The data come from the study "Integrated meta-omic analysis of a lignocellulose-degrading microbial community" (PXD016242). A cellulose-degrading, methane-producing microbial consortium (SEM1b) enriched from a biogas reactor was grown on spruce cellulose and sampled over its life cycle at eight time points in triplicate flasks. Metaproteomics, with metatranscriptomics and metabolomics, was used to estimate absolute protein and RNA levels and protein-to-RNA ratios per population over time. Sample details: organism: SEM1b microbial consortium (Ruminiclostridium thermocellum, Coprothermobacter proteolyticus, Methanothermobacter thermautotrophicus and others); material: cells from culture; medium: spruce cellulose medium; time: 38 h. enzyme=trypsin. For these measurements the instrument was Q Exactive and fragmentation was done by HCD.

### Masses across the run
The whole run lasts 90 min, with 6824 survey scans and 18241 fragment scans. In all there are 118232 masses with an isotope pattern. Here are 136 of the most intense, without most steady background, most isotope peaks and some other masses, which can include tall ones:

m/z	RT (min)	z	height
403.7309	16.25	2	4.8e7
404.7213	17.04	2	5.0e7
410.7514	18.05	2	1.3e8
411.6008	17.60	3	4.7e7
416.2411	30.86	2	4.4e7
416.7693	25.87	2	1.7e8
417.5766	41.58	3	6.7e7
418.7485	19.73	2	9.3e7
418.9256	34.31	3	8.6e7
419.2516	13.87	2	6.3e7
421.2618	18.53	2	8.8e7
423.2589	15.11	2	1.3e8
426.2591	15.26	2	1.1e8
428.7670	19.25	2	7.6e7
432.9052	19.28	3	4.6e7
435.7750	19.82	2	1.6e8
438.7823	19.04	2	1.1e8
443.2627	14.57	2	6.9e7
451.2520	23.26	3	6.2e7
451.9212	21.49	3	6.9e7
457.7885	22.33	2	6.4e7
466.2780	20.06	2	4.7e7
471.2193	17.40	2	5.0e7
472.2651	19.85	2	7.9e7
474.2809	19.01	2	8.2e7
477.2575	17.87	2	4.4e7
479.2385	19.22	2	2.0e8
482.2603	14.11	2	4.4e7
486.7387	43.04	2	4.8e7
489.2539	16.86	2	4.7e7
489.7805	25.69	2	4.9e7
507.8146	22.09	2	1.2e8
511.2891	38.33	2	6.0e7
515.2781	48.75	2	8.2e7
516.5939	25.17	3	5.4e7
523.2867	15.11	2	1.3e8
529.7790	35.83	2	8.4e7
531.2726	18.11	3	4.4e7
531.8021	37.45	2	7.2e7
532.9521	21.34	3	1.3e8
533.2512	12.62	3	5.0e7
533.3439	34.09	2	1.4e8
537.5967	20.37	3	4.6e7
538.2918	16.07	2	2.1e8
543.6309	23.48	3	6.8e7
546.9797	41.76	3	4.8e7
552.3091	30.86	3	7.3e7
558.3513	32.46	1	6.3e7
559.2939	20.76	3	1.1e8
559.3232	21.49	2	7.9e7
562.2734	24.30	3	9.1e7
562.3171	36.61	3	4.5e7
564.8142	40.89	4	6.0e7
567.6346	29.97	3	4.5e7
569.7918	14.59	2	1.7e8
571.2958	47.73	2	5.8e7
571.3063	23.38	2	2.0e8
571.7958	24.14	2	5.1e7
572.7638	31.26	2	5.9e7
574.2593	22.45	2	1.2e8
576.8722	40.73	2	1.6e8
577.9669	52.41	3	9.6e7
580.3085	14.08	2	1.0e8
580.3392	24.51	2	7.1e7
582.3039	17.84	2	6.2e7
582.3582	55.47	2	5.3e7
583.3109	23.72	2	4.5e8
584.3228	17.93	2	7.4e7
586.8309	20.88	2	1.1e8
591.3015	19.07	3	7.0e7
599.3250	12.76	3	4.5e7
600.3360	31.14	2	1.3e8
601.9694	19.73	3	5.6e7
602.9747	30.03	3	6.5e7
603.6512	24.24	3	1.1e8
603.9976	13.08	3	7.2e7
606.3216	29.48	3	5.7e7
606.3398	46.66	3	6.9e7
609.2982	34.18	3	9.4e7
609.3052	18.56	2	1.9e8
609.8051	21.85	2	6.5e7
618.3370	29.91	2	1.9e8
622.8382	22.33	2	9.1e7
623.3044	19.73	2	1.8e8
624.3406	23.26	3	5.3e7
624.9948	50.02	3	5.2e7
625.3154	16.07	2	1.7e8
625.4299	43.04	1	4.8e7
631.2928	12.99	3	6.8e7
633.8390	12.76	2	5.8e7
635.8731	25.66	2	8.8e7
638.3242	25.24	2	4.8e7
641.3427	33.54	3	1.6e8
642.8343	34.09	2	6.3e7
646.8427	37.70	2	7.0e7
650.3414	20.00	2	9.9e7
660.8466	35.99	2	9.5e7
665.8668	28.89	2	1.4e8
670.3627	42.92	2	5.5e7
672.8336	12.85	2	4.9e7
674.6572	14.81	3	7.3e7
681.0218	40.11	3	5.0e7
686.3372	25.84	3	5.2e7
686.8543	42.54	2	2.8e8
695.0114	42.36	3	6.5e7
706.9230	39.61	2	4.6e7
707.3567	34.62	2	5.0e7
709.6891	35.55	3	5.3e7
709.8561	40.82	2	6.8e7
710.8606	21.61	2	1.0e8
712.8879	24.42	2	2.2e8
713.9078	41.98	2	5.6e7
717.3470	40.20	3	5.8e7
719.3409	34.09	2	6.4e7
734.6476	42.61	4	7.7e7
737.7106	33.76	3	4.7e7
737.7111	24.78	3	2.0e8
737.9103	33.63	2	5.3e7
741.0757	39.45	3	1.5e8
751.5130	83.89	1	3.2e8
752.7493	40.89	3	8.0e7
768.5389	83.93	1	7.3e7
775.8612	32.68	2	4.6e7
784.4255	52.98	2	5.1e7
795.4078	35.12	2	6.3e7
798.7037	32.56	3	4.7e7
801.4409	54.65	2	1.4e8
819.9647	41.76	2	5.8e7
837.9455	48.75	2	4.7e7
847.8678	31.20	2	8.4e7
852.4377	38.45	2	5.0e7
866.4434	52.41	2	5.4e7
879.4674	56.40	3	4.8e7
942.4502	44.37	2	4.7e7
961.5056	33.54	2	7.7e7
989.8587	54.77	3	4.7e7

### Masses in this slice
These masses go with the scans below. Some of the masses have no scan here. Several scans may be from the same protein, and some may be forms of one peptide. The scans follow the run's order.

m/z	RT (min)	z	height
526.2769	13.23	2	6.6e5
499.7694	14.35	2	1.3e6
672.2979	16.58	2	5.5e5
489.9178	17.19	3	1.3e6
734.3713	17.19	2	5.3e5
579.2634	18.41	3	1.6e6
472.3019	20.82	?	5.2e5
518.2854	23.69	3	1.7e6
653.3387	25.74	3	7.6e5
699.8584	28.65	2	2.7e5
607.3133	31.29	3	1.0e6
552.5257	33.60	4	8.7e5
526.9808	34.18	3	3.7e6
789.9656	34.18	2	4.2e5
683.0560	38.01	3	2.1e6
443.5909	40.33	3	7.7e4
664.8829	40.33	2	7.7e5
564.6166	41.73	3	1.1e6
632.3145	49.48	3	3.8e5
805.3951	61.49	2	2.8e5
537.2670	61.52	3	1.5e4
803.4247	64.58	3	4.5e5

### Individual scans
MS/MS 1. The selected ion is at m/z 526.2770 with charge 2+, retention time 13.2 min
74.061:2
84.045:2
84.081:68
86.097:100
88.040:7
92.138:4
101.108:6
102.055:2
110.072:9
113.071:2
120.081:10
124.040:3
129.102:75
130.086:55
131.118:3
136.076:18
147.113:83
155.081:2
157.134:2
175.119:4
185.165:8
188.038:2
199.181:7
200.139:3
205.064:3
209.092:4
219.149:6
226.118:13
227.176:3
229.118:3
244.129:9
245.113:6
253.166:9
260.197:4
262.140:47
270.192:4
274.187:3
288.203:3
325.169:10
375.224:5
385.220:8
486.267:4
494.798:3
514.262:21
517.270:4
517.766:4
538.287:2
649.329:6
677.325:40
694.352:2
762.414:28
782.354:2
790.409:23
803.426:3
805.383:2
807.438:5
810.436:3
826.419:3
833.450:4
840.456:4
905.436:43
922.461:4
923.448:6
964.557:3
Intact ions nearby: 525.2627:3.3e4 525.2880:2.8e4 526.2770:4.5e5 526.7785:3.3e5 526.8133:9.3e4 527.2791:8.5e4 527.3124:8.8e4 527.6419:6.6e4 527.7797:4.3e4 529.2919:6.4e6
Matched peaks: 147.113: y1, 262.140: y2, 375.224: y3, 538.287: y4, 782.354: y6, 270.192: b2, 385.220: b3, 514.262: b4, 677.325: b5, 790.409: b6, 905.436: b7, 129.102: y1-H2O, 130.086: y1-NH3, 244.129: y2-H2O, 245.113: y2-NH3, 253.166: b2-NH3, 486.267: a4, 649.329: a5, 762.414: a6, 517.270: p-H2O++, 517.766: p-NH3++, 229.118: internal-LD, 84.045: Imm-E-H2O, 84.081: Imm-K-NH3, 86.097: Imm-L/I, 88.040: Imm-D, 101.108: Imm-K, 102.055: Imm-E, 136.076: Imm-Y
Plausible peptides:
- IRDEYLDK (confidence 99%)
Source protein: V-type ATP synthase beta chain (atpB, A3DHP1, Acetivibrio thermocellus)

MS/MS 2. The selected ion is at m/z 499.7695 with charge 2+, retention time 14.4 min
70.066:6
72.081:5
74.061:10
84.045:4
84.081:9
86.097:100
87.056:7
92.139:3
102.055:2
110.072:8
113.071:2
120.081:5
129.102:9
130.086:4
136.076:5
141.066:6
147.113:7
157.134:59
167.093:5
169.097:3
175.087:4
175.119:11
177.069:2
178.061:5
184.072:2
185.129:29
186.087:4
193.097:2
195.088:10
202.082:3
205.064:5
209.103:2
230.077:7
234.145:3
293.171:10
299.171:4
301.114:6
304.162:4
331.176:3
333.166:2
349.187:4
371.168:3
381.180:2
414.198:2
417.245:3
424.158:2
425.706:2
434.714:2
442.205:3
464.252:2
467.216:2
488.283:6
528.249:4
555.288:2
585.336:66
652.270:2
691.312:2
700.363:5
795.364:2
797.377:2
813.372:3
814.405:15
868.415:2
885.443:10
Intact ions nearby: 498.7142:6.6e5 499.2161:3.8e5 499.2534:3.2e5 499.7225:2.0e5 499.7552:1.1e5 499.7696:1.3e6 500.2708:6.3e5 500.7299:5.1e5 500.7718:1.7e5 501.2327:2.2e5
Matched peaks: 175.119: y1, 304.162: y2, 417.245: y3, 488.283: y4, 585.336: y5, 293.171: y5++, 700.363: y6, 814.405: y7, 885.443: y8, 185.129: b2, 299.171: b3, 414.198: b4, 797.377: y7-NH3, 868.415: y8-NH3, 434.714: y8-NH3++, 157.134: a2, 169.097: internal-PA, 186.087: internal-AN, 202.082: internal-ND-CO, 230.077: internal-ND, 301.114: internal-AND, 70.066: Imm-P, 84.045: Imm-E-H2O, 86.097: Imm-L/I, 87.056: Imm-N, 102.055: Imm-E
Plausible peptides:
- LANDPAIER (confidence 99%)
Source protein: V-type ATP synthase beta chain (atpB, A3DHP1, Acetivibrio thermocellus)

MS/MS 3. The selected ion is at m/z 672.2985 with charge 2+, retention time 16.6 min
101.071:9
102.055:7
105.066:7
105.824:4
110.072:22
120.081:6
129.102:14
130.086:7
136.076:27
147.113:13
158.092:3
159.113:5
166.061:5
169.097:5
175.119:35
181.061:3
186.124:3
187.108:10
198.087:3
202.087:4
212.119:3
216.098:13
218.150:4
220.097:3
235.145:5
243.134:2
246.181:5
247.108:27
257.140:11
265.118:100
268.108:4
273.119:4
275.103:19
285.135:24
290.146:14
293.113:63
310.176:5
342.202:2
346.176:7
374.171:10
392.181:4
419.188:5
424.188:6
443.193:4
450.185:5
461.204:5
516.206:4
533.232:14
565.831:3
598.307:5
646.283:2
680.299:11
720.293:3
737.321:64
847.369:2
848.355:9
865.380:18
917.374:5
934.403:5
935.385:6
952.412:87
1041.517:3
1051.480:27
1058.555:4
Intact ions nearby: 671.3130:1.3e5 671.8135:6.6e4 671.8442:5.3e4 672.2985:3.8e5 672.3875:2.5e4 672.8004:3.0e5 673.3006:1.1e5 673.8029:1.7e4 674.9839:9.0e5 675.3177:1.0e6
Matched peaks: 175.119: y1, 290.146: y2, 419.188: y3, 533.232: y4, 680.299: y5, 737.321: y6, 865.380: y7, 952.412: y8, 1051.480: y9, 293.113: b2, 392.181: b3, 158.092: y1-NH3, 273.119: y2-NH3, 516.206: y4-NH3, 720.293: y6-NH3, 847.369: y7-H2O, 848.355: y7-NH3, 424.188: y7-H2O++, 934.403: y8-H2O, 935.385: y8-NH3, 275.103: b2-H2O, 374.171: b3-H2O, 461.204: b4-H2O, 646.283: b6-H2O, 102.055: a1, 265.118: a2, 159.113: internal-VS-CO, 169.097: internal-VS-H2O, 187.108: internal-VS, 198.087: internal-SQ-H2O, 216.098: internal-SQ, 101.071: Imm-Q, 120.081: Imm-F, 136.076: Imm-Y
Plausible peptides:
- EYVSQGFNEDR (confidence 99%)
Source protein: V-type ATP synthase beta chain (atpB, A3DHP1, Acetivibrio thermocellus)

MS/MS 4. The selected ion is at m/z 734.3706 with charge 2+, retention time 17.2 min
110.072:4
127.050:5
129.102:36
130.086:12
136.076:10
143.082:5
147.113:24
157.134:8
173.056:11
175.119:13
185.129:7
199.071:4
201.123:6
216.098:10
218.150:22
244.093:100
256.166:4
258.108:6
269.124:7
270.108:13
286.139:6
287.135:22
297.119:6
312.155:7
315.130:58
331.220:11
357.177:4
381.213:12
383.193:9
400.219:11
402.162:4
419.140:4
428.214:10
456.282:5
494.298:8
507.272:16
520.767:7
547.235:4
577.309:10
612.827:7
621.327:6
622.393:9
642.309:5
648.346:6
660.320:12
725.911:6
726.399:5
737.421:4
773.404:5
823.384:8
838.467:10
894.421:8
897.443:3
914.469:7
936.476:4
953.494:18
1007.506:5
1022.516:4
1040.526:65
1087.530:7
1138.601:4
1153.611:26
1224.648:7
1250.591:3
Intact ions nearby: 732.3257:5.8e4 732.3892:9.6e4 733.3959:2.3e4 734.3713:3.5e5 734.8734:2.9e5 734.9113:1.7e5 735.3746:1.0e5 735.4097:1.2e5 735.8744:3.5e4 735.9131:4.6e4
Matched peaks: 147.113: y1, 218.150: y2, 381.213: y3, 494.298: y4, 622.393: y5, 737.421: y6, 838.467: y7, 953.494: y8, 1040.526: y9, 520.767: y9++, 1153.611: y10, 577.309: y10++, 1224.648: y11, 612.827: y11++, 648.346: y12++, 173.056: b2, 244.093: b3, 315.130: b4, 428.214: b5, 1087.530: b11, 1250.591: b12, 129.102: y1-H2O, 130.086: y1-NH3, 201.123: y2-NH3, 936.476: y8-NH3, 1022.516: y9-H2O, 297.119: b4-H2O, 216.098: a3, 287.135: a4, 400.219: a5, 143.082: internal-AA, 157.134: internal-AL-CO, 185.129: internal-AL, 256.166: internal-AAL, 258.108: internal-DAA, 419.140: internal-SDTD, 136.076: Imm-Y
Plausible peptides:
- GDAALSDTDKLYAK (confidence 99%)
Source protein: V-type ATP synthase beta chain (atpB, A3DHP1, Acetivibrio thermocellus)

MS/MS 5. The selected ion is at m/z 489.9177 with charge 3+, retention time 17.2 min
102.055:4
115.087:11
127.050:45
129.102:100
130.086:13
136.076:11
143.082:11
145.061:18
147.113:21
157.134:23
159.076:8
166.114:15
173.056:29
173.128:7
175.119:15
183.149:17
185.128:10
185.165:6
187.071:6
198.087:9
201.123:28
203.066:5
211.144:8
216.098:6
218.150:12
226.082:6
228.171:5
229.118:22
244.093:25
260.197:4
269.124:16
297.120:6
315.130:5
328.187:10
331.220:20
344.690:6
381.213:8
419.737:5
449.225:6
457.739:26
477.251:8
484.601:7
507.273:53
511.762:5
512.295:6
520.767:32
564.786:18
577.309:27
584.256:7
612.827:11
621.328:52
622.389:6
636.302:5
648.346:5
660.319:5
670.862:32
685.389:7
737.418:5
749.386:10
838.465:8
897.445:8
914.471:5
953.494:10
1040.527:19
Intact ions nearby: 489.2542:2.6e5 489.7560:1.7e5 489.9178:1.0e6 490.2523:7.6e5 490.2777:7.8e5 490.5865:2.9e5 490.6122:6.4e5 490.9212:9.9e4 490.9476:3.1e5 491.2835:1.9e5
Same neutral mass as scan 4, at another charge and at about the same time. The peaks in common include scan 4's y6, y7, y8, y9, y9++, y10++, y11++ and y12++.
Matched peaks: 147.113: y1, 218.150: y2, 381.213: y3, 622.389: y5, 737.418: y6, 838.465: y7, 419.737: y7++, 953.494: y8, 477.251: y8++, 1040.527: y9, 520.767: y9++, 577.309: y10++, 612.827: y11++, 648.346: y12++, 173.056: b2, 244.093: b3, 315.130: b4, 129.102: y1-H2O, 130.086: y1-NH3, 201.123: y2-NH3, 511.762: y9-H2O++, 226.082: b3-H2O, 297.120: b4-H2O, 145.061: a2, 216.098: a3, 136.076: Imm-Y
Plausible peptides:
- GDAALSDTDKLYAK (confidence 99%)
Source protein: V-type ATP synthase beta chain (atpB, A3DHP1, Acetivibrio thermocellus)

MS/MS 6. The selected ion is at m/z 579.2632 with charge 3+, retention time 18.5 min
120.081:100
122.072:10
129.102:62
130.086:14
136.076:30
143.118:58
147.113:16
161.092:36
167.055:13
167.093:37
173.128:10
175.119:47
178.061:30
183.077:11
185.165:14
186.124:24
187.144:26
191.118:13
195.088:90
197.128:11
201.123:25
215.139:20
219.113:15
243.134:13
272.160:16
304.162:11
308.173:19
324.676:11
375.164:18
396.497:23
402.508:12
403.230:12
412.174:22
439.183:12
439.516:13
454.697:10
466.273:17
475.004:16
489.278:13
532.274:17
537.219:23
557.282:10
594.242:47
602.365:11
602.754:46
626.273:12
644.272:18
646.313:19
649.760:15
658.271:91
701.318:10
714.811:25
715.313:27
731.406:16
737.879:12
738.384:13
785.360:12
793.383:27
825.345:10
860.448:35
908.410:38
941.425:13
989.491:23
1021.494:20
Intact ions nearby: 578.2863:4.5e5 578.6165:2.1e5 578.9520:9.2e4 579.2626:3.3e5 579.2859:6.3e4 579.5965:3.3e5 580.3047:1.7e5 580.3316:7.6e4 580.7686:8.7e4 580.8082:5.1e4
Matched peaks: 161.092: y2, 825.345: b7, 537.219: b9++, 594.242: b10++, 658.271: b11++, 714.811: b12++, 532.274: y5-NH3, 646.313: y6-NH3, 454.697: b8-H2O++, 649.760: b11-NH3++, 120.081: Imm-F, 715.313: b12++ isotope
Plausible peptides:
- TREDHADTM(+15.99)NQLFAA (confidence 80%)
Source protein: V-type ATP synthase beta chain (atpB, A3DHP1, Acetivibrio thermocellus), if the peptide is right

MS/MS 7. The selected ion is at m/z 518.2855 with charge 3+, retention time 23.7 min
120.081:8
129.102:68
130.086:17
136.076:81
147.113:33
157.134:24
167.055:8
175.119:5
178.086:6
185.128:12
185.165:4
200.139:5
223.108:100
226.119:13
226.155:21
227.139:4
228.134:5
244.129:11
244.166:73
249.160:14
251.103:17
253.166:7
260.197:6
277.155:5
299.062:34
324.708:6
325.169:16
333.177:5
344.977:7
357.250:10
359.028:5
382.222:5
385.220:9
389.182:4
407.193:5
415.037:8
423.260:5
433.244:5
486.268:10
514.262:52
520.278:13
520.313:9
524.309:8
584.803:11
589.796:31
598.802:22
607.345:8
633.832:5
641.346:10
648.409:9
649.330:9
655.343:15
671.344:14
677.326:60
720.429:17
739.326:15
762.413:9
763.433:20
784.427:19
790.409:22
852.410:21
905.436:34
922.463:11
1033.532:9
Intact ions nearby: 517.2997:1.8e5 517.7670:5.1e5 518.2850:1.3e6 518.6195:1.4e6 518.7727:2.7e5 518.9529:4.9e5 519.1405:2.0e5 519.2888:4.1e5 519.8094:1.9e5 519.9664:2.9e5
Against scan 1, the neutral mass is about 501.30 Da heavier. Recurring here: that scan's b3, b4, b5, b6, b7 and y1. Moved by the same mass: that scan's y2 to 763.433 (y6 here).
Matched peaks: 147.113: y1, 244.166: y2, 357.250: y3, 520.313: y4, 648.409: y5, 324.708: y5++, 763.433: y6, 382.222: y6++, 385.220: b3, 514.262: b4, 677.326: b5, 790.409: b6, 905.436: b7, 1033.532: b8, 598.802: b9++, 655.343: b10++, 129.102: y1-H2O, 130.086: y1-NH3, 226.155: y2-H2O, 227.139: y2-NH3, 253.166: b2-NH3, 589.796: b9-H2O++, 486.268: a4, 649.330: a5, 762.413: a6, 244.129: internal-DK, 249.160: internal-YL-CO, 277.155: internal-YL, 407.193: internal-DKY, 520.278: internal-YLDK, 136.076: Imm-Y
Plausible peptides:
- IRDEYLDKYLPK (confidence 99%)
Source protein: V-type ATP synthase beta chain (atpB, A3DHP1, Acetivibrio thermocellus)

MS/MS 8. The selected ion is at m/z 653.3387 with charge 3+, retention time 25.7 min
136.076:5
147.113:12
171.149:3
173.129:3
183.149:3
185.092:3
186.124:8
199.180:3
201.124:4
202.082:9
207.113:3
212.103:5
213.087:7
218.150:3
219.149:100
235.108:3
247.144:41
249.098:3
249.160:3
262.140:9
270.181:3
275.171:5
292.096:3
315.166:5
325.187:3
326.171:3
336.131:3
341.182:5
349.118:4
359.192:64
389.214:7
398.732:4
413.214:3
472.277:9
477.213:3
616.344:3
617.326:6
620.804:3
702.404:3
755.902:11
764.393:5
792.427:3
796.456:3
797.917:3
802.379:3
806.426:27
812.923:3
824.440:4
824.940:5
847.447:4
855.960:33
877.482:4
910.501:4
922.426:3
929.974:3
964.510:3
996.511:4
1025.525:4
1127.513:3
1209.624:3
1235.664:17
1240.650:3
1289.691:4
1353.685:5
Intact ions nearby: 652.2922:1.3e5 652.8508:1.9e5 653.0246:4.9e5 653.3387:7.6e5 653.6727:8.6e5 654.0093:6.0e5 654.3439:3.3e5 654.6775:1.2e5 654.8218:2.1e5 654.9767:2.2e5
Matched peaks: 147.113: y1, 262.140: y2, 359.192: y3, 472.277: y4, 796.456: y7, 398.732: y7++, 910.501: y9, 1025.525: y10, 1235.664: y12, 812.923: y16++, 929.974: y18++, 247.144: b2, 341.182: y3-H2O, 219.149: a2, 185.092: internal-PD-CO, 186.124: internal-GK, 207.113: internal-FS-CO, 212.103: internal-PN, 213.087: internal-PD, 235.108: internal-FS, 292.096: internal-SGM(+15.99), 325.187: internal-PNI, 326.171: internal-PLD, 349.118: internal-SGM(+15.99)G
Plausible peptides:
- VFSGM(+15.99)GKPLDGGPNIIPDK (confidence 90%)
Source protein: V-type ATP synthase beta chain (atpB, A3DHP1, Acetivibrio thermocellus)

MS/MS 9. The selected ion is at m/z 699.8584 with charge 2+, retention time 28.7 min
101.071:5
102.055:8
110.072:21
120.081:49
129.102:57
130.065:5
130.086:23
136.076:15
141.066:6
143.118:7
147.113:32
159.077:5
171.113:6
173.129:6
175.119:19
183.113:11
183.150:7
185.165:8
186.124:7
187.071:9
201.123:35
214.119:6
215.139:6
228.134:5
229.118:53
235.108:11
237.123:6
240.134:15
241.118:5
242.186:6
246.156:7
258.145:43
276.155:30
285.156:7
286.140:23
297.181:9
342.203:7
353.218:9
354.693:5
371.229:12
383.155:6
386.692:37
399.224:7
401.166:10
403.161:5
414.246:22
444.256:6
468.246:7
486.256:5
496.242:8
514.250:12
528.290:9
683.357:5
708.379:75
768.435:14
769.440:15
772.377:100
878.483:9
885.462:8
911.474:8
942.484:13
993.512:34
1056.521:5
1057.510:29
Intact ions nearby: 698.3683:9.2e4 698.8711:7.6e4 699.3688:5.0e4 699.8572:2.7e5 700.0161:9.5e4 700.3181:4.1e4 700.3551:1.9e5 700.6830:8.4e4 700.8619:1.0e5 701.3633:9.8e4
Matched peaks: 175.119: y1, 246.156: y2, 414.246: y4, 528.290: y5, 772.377: y7, 386.692: y7++, 885.462: y8, 942.484: y9, 1057.510: y10, 229.118: b2, 342.203: b3, 514.250: b5, 708.379: y7-CH4SO, 354.693: y7-CH4SO++, 878.483: y9-CH4SO, 993.512: y10-CH4SO, 496.242: b5-H2O, 201.123: a2, 486.256: a5, 240.134: internal-PAA, 286.140: internal-IN(+0.98)G, 399.224: internal-IN(+0.98)GL, 401.166: internal-DIN(+0.98)G
Plausible peptides:
- LDIN(+0.98)GLPM(+15.99)NPAAR (confidence 98%)
Source protein: V-type ATP synthase beta chain (atpB, A3DHP1, Acetivibrio thermocellus)

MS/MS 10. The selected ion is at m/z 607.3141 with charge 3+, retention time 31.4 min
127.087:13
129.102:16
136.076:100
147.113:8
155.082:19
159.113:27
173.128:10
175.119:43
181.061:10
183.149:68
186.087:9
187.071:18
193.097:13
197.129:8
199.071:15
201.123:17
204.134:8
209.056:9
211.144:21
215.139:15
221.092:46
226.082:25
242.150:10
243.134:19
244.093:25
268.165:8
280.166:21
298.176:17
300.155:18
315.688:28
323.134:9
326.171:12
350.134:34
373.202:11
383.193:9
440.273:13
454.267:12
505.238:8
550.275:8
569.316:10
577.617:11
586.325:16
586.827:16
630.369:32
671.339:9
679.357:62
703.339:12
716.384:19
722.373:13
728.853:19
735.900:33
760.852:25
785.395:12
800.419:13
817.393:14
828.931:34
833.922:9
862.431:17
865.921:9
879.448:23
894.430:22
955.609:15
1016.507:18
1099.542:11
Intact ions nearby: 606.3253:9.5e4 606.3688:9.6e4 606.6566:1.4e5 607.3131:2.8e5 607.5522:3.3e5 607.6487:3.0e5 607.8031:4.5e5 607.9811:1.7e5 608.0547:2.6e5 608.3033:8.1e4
Matched peaks: 175.119: y1, 630.369: y5, 315.688: y5++, 373.202: y6++, 586.325: y10++, 679.357: y12++, 735.900: y13++, 800.419: y14++, 828.931: y15++, 221.092: b2, 350.134: b3, 193.097: a2, 244.093: internal-AN(+0.98)G, 300.155: internal-GEL, 136.076: Imm-Y, 586.827: y10++ isotope
Plausible peptides:
- YGELGEIELAN(+0.98)GEIRR (confidence 99%)
Source protein: V-type ATP synthase beta chain (atpB, A3DHP1, Acetivibrio thermocellus)

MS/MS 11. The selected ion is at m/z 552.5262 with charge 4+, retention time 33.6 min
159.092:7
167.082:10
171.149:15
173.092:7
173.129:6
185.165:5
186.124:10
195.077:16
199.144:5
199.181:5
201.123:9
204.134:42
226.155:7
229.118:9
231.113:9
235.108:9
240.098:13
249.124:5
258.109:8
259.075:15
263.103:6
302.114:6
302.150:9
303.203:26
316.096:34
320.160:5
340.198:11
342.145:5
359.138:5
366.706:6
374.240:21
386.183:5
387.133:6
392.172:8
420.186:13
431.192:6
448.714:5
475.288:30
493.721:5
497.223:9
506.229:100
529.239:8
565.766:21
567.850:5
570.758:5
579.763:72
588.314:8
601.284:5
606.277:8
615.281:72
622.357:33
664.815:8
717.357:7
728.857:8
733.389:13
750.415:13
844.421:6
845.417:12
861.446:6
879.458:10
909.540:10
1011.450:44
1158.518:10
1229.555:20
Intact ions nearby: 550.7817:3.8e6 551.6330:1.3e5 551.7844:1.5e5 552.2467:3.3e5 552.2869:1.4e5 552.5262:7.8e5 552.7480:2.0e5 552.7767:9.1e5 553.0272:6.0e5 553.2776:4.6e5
Matched peaks: -
Plausible peptides: unidentified

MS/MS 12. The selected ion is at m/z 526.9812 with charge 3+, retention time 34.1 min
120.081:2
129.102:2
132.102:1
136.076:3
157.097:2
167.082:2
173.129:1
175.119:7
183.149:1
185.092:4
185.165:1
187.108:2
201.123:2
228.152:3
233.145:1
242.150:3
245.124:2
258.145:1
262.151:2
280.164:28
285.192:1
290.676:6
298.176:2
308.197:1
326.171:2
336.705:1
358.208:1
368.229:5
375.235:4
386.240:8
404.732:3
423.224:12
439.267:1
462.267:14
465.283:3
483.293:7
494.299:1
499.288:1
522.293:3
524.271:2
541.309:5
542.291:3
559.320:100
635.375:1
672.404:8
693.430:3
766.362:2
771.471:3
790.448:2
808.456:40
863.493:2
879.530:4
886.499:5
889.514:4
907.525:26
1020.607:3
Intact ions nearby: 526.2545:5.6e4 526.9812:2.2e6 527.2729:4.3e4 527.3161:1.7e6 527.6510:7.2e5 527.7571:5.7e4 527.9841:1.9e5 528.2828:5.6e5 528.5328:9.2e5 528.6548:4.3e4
Matched peaks: 175.119: y1, 262.151: y2, 375.235: y3, 462.267: y4, 559.320: y5, 280.164: y5++, 672.404: y6, 336.705: y6++, 771.471: y7, 886.499: y8, 285.192: b3, 386.240: b4, 483.293: b5, 242.150: b5++, 290.676: b6++, 693.430: b7, 808.456: b8, 404.732: b8++, 907.525: b9, 1020.607: b10, 245.124: y2-NH3, 358.208: y3-NH3, 541.309: y5-H2O, 542.291: y5-NH3, 368.229: b4-H2O, 465.283: b5-H2O, 233.145: b5-H2O++, 790.448: b8-H2O, 889.514: b9-H2O, 879.530: a9, 129.102: internal-GV-CO, 157.097: internal-GV, 167.082: internal-PS-H2O, 173.129: internal-VT-CO, 185.092: internal-PS, 201.123: internal-VT, 258.145: internal-GVT, 298.176: internal-VTP, 308.197: internal-PPI, 326.171: internal-PID, 423.224: internal-PPID, 522.293: internal-PPIDV, 635.375: internal-PPIDVL
Plausible peptides:
- KGVTPPIDVLPSLSR (confidence 99%)
Source protein: V-type ATP synthase beta chain (atpB, A3DHP1, Acetivibrio thermocellus)

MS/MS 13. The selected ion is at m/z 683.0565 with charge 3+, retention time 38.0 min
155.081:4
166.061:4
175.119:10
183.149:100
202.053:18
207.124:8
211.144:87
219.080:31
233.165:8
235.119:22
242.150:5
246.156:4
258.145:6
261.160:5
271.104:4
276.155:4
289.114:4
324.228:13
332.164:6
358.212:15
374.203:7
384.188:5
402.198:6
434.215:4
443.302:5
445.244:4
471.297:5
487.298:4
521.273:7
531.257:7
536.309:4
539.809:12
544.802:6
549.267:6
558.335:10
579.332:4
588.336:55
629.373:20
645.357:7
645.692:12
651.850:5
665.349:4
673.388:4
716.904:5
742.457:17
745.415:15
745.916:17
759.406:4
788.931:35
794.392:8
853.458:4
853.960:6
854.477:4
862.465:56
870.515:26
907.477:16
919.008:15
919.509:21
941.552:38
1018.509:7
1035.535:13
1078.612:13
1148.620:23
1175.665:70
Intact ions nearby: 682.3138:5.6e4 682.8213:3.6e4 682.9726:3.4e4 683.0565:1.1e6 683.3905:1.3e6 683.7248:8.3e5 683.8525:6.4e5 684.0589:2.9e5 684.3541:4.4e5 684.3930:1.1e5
Matched peaks: 175.119: y1, 246.156: y2, 487.298: y4, 629.373: y6, 742.457: y7, 870.515: y8, 941.552: y9, 1078.612: y10, 539.809: y10++, 1175.665: y11, 588.336: y11++, 673.388: y13++, 716.904: y14++, 788.931: y16++, 862.465: y17++, 919.008: y18++, 645.357: y19+++, 211.144: b2, 324.228: b3, 471.297: b4, 759.406: b8, 745.415: b15++, 853.458: y17-H2O++, 854.477: b9-H2O, 544.802: b11-H2O++, 183.149: a2, 443.302: a4, 207.124: internal-PH-CO, 233.165: internal-IF-CO, 235.119: internal-PH, 242.150: internal-QL, 258.145: internal-SGL, 261.160: internal-IF, 289.114: internal-SGSG, 358.212: internal-PIF, 434.215: internal-PHAQ, 445.244: internal-PIFS, 645.692: y19+++ isotope, 745.916: b15++ isotope, 853.960: y17-H2O++ isotope, 919.509: y18++ isotope
Plausible peptides:
- LPIFSGSGLPHAQLAAQIAR (confidence 99%)
Source protein: V-type ATP synthase beta chain (atpB, A3DHP1, Acetivibrio thermocellus)

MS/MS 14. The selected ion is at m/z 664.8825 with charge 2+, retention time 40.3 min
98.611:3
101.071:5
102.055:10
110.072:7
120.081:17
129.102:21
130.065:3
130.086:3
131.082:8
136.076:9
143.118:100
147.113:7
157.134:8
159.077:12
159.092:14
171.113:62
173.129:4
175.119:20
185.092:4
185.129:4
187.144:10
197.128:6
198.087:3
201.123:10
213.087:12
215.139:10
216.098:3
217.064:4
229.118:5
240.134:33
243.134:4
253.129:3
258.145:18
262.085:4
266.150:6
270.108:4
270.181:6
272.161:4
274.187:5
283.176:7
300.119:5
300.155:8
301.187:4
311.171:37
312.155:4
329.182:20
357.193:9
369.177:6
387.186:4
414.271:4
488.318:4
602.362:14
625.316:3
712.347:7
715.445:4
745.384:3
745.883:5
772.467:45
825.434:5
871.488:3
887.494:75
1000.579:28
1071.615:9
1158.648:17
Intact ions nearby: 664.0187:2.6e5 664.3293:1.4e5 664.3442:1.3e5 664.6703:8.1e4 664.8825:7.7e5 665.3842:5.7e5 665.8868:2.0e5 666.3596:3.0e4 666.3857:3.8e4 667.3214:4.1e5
Matched peaks: 175.119: y1, 274.187: y2, 488.318: y4, 602.362: y5, 715.445: y6, 772.467: y7, 887.494: y8, 1000.579: y9, 1071.615: y10, 1158.648: y11, 171.113: b2, 258.145: b3, 329.182: b4, 240.134: b3-H2O, 311.171: b4-H2O, 143.118: a2, 301.187: a4, 131.082: internal-SA-CO, 157.134: internal-AI-CO, 159.077: internal-SA, 173.129: internal-IS-CO, 185.129: internal-AI, 187.144: internal-TL-CO, 197.128: internal-TL-H2O, 198.087: internal-NT-H2O, 201.123: internal-IS, 215.139: internal-TL, 216.098: internal-NT, 229.118: internal-ID, 272.161: internal-ISA, 300.155: internal-AID, 387.186: internal-SAID
Plausible peptides:
- GISAIDGLNTLVR (confidence 99%)
Source protein: V-type ATP synthase beta chain (atpB, A3DHP1, Acetivibrio thermocellus)

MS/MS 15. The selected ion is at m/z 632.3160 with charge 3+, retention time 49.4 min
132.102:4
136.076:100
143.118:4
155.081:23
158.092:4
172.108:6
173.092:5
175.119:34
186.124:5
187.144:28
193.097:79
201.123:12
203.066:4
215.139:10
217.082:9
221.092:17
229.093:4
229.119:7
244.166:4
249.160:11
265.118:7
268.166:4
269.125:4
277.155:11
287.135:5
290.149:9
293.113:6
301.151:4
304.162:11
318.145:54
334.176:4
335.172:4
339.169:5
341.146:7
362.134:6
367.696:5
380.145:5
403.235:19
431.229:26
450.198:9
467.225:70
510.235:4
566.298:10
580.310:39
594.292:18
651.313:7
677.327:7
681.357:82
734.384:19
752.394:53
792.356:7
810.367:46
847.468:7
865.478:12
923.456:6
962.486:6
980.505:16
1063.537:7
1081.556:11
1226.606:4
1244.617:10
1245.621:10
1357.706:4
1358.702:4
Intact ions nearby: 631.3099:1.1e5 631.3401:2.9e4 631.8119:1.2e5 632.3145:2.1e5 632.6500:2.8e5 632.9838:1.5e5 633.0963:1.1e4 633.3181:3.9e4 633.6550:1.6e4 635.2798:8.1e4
Matched peaks: 175.119: y1, 304.162: y2, 467.225: y3, 580.310: y4, 681.357: y5, 752.394: y6, 865.478: y7, 980.505: y8, 1081.556: y9, 1244.617: y10, 1357.706: y11, 221.092: b2, 318.145: b3, 651.313: b6, 158.092: y1-NH3, 287.135: y2-NH3, 450.198: y3-NH3, 734.384: y6-H2O, 367.696: y6-H2O++, 847.468: y7-H2O, 962.486: y8-H2O, 1063.537: y9-H2O, 1226.606: y10-H2O, 193.097: a2, 290.149: a3, 155.081: internal-PG, 173.092: internal-AT, 187.144: internal-TI-CO, 201.123: internal-DL-CO, 215.139: internal-TI, 217.082: internal-TD, 229.119: internal-DL, 249.160: internal-YL-CO, 265.118: internal-YT, 277.155: internal-YL, 293.113: internal-YE, 334.176: internal-GYL, 362.134: internal-YTD-H2O, 380.145: internal-YTD, 431.229: internal-PGYL, 594.292: internal-PGYLY, 136.076: Imm-Y, 1245.621: y10 isotope, 1358.702: y11 isotope
Plausible peptides:
- GYPGYLYTDLATIYER (confidence 75%)
- GYPGYLYTDLATLYER (confidence 20%)
Leucine and isoleucine cannot be told apart here.
Source protein: V-type ATP synthase beta chain (atpB, A3DHP1, Acetivibrio thermocellus)

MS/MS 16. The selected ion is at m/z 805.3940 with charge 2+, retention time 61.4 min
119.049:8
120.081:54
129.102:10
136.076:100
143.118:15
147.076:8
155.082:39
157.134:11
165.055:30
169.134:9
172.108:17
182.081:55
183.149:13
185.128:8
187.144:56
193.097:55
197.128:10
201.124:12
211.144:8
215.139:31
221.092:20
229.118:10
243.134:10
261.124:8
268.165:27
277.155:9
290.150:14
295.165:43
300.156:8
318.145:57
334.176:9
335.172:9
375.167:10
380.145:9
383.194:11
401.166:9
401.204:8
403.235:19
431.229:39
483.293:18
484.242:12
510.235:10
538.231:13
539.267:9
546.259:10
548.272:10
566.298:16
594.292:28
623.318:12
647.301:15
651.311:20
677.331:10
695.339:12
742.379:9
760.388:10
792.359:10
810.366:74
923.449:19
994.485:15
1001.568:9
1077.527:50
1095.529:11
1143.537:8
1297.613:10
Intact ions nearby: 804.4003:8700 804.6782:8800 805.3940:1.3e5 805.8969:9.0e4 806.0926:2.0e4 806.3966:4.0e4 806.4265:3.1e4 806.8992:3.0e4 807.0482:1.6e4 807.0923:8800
Matched peaks: 182.081: y1, 295.165: y2, 221.092: b2, 318.145: b3, 375.167: b4, 538.231: b5, 651.311: b6, 1143.537: b10, 277.155: y2-H2O, 1297.613: b12-H2O, 193.097: a2, 290.150: a3, 510.235: a5, 623.318: a6, 300.156: internal-DLA, 334.176: internal-GYL, 380.145: internal-YTD, 401.204: internal-TDLA, 431.229: internal-PGYL, 594.292: internal-PGYLY, 695.339: internal-PGYLYT, 136.076: Imm-Y
Plausible peptides:
- GYPGYLYTDLATIY (confidence 90%)
- GYPGYLYTDLATLY (confidence 5%)
Leucine and isoleucine cannot be told apart here.
Source protein: V-type ATP synthase beta chain (atpB, A3DHP1, Acetivibrio thermocellus)

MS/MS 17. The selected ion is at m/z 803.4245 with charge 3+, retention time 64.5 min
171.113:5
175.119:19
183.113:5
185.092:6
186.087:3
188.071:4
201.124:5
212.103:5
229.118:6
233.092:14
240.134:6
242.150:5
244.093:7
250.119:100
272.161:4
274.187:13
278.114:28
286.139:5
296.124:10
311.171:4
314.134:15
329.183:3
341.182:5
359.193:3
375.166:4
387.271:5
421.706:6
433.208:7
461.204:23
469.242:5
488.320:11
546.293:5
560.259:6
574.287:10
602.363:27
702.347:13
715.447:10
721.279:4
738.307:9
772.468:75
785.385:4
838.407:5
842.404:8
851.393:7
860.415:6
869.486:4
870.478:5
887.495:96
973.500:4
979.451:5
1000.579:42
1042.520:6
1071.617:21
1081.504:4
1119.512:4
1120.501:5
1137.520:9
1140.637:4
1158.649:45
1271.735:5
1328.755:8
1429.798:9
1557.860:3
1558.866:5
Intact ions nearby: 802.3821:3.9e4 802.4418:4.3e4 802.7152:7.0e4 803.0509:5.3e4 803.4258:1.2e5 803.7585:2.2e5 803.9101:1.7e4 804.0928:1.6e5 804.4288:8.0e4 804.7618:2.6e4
Relative to scan 14, the neutral mass is about 1079.50 Da heavier. Shared peaks include scan 14's y4, y5, y6, y7, y8, y9, y10 and y11.
Matched peaks: 175.119: y1, 274.187: y2, 387.271: y3, 488.320: y4, 602.363: y5, 715.447: y6, 772.468: y7, 887.495: y8, 1000.579: y9, 1071.617: y10, 1158.649: y11, 1271.735: y12, 1328.755: y13, 1429.798: y14, 1557.860: y15, 278.114: b2, 375.166: b3, 738.307: b6, 851.393: b7, 979.451: b8, 1137.520: b10, 869.486: y8-H2O, 1140.637: y11-H2O, 721.279: b6-NH3, 1119.512: b10-H2O, 1120.501: b10-NH3, 250.119: a2, 171.113: internal-GI, 183.113: internal-IS-H2O, 185.092: internal-PS, 201.124: internal-IS, 229.118: internal-ID, 242.150: internal-IQ, 272.161: internal-TGI, 286.139: internal-IDG, 296.124: internal-PSE-H2O, 311.171: internal-LNT-H2O, 314.134: internal-PSE, 329.183: internal-LNT, 359.193: internal-TGIS, 461.204: internal-PSEF, 574.287: internal-PSEFI, 702.347: internal-PSEFIQ, 1558.866: y15 isotope
Plausible peptides:
- NYPSEFIQTGISAIDGLNTLVR (confidence 99%)
Source protein: V-type ATP synthase beta chain (atpB, A3DHP1, Acetivibrio thermocellus)

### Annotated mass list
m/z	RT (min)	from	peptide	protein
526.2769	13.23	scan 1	IRDEYLDK	atpB
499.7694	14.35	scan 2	LANDPAIER	atpB
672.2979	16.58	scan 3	EYVSQGFNEDR	atpB
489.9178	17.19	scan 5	GDAALSDTDKLYAK	atpB
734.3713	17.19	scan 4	GDAALSDTDKLYAK	atpB
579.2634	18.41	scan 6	TREDHADTM(+15.99)NQLFAA (uncertain)	atpB, if the peptide is right
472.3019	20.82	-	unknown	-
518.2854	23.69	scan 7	IRDEYLDKYLPK	atpB
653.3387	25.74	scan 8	VFSGM(+15.99)GKPLDGGPNIIPDK	atpB
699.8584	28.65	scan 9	LDIN(+0.98)GLPM(+15.99)NPAAR	atpB
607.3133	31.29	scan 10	YGELGEIELAN(+0.98)GEIRR	atpB
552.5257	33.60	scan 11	unknown	-
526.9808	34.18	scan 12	KGVTPPIDVLPSLSR	atpB
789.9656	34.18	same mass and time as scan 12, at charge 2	KGVTPPIDVLPSLSR	atpB
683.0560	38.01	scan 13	LPIFSGSGLPHAQLAAQIAR	atpB
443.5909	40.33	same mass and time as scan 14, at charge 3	GISAIDGLNTLVR	atpB
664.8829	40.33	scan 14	GISAIDGLNTLVR	atpB
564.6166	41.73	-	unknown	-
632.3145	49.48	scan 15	GYPGYLYTDLATIYER (I or L uncertain)	atpB
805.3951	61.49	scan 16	GYPGYLYTDLATIY	atpB
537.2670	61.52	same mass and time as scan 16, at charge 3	GYPGYLYTDLATIY	atpB
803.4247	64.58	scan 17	NYPSEFIQTGISAIDGLNTLVR	atpB

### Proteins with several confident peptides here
- Scans 1, 2, 3, 4, 5, 7, 8, 9, 10, 12, 13, 14, 15, 16 and 17: 14 peptides of V-type ATP synthase beta chain (atpB, A3DHP1, Acetivibrio thermocellus). These scans cover residues 26-41, 89-107, 109-143, 147-166, 213-221, 272-287, 336-350, 390-403, 411-421 and 445-456 of its 460 residues. Scan 6 may belong here too.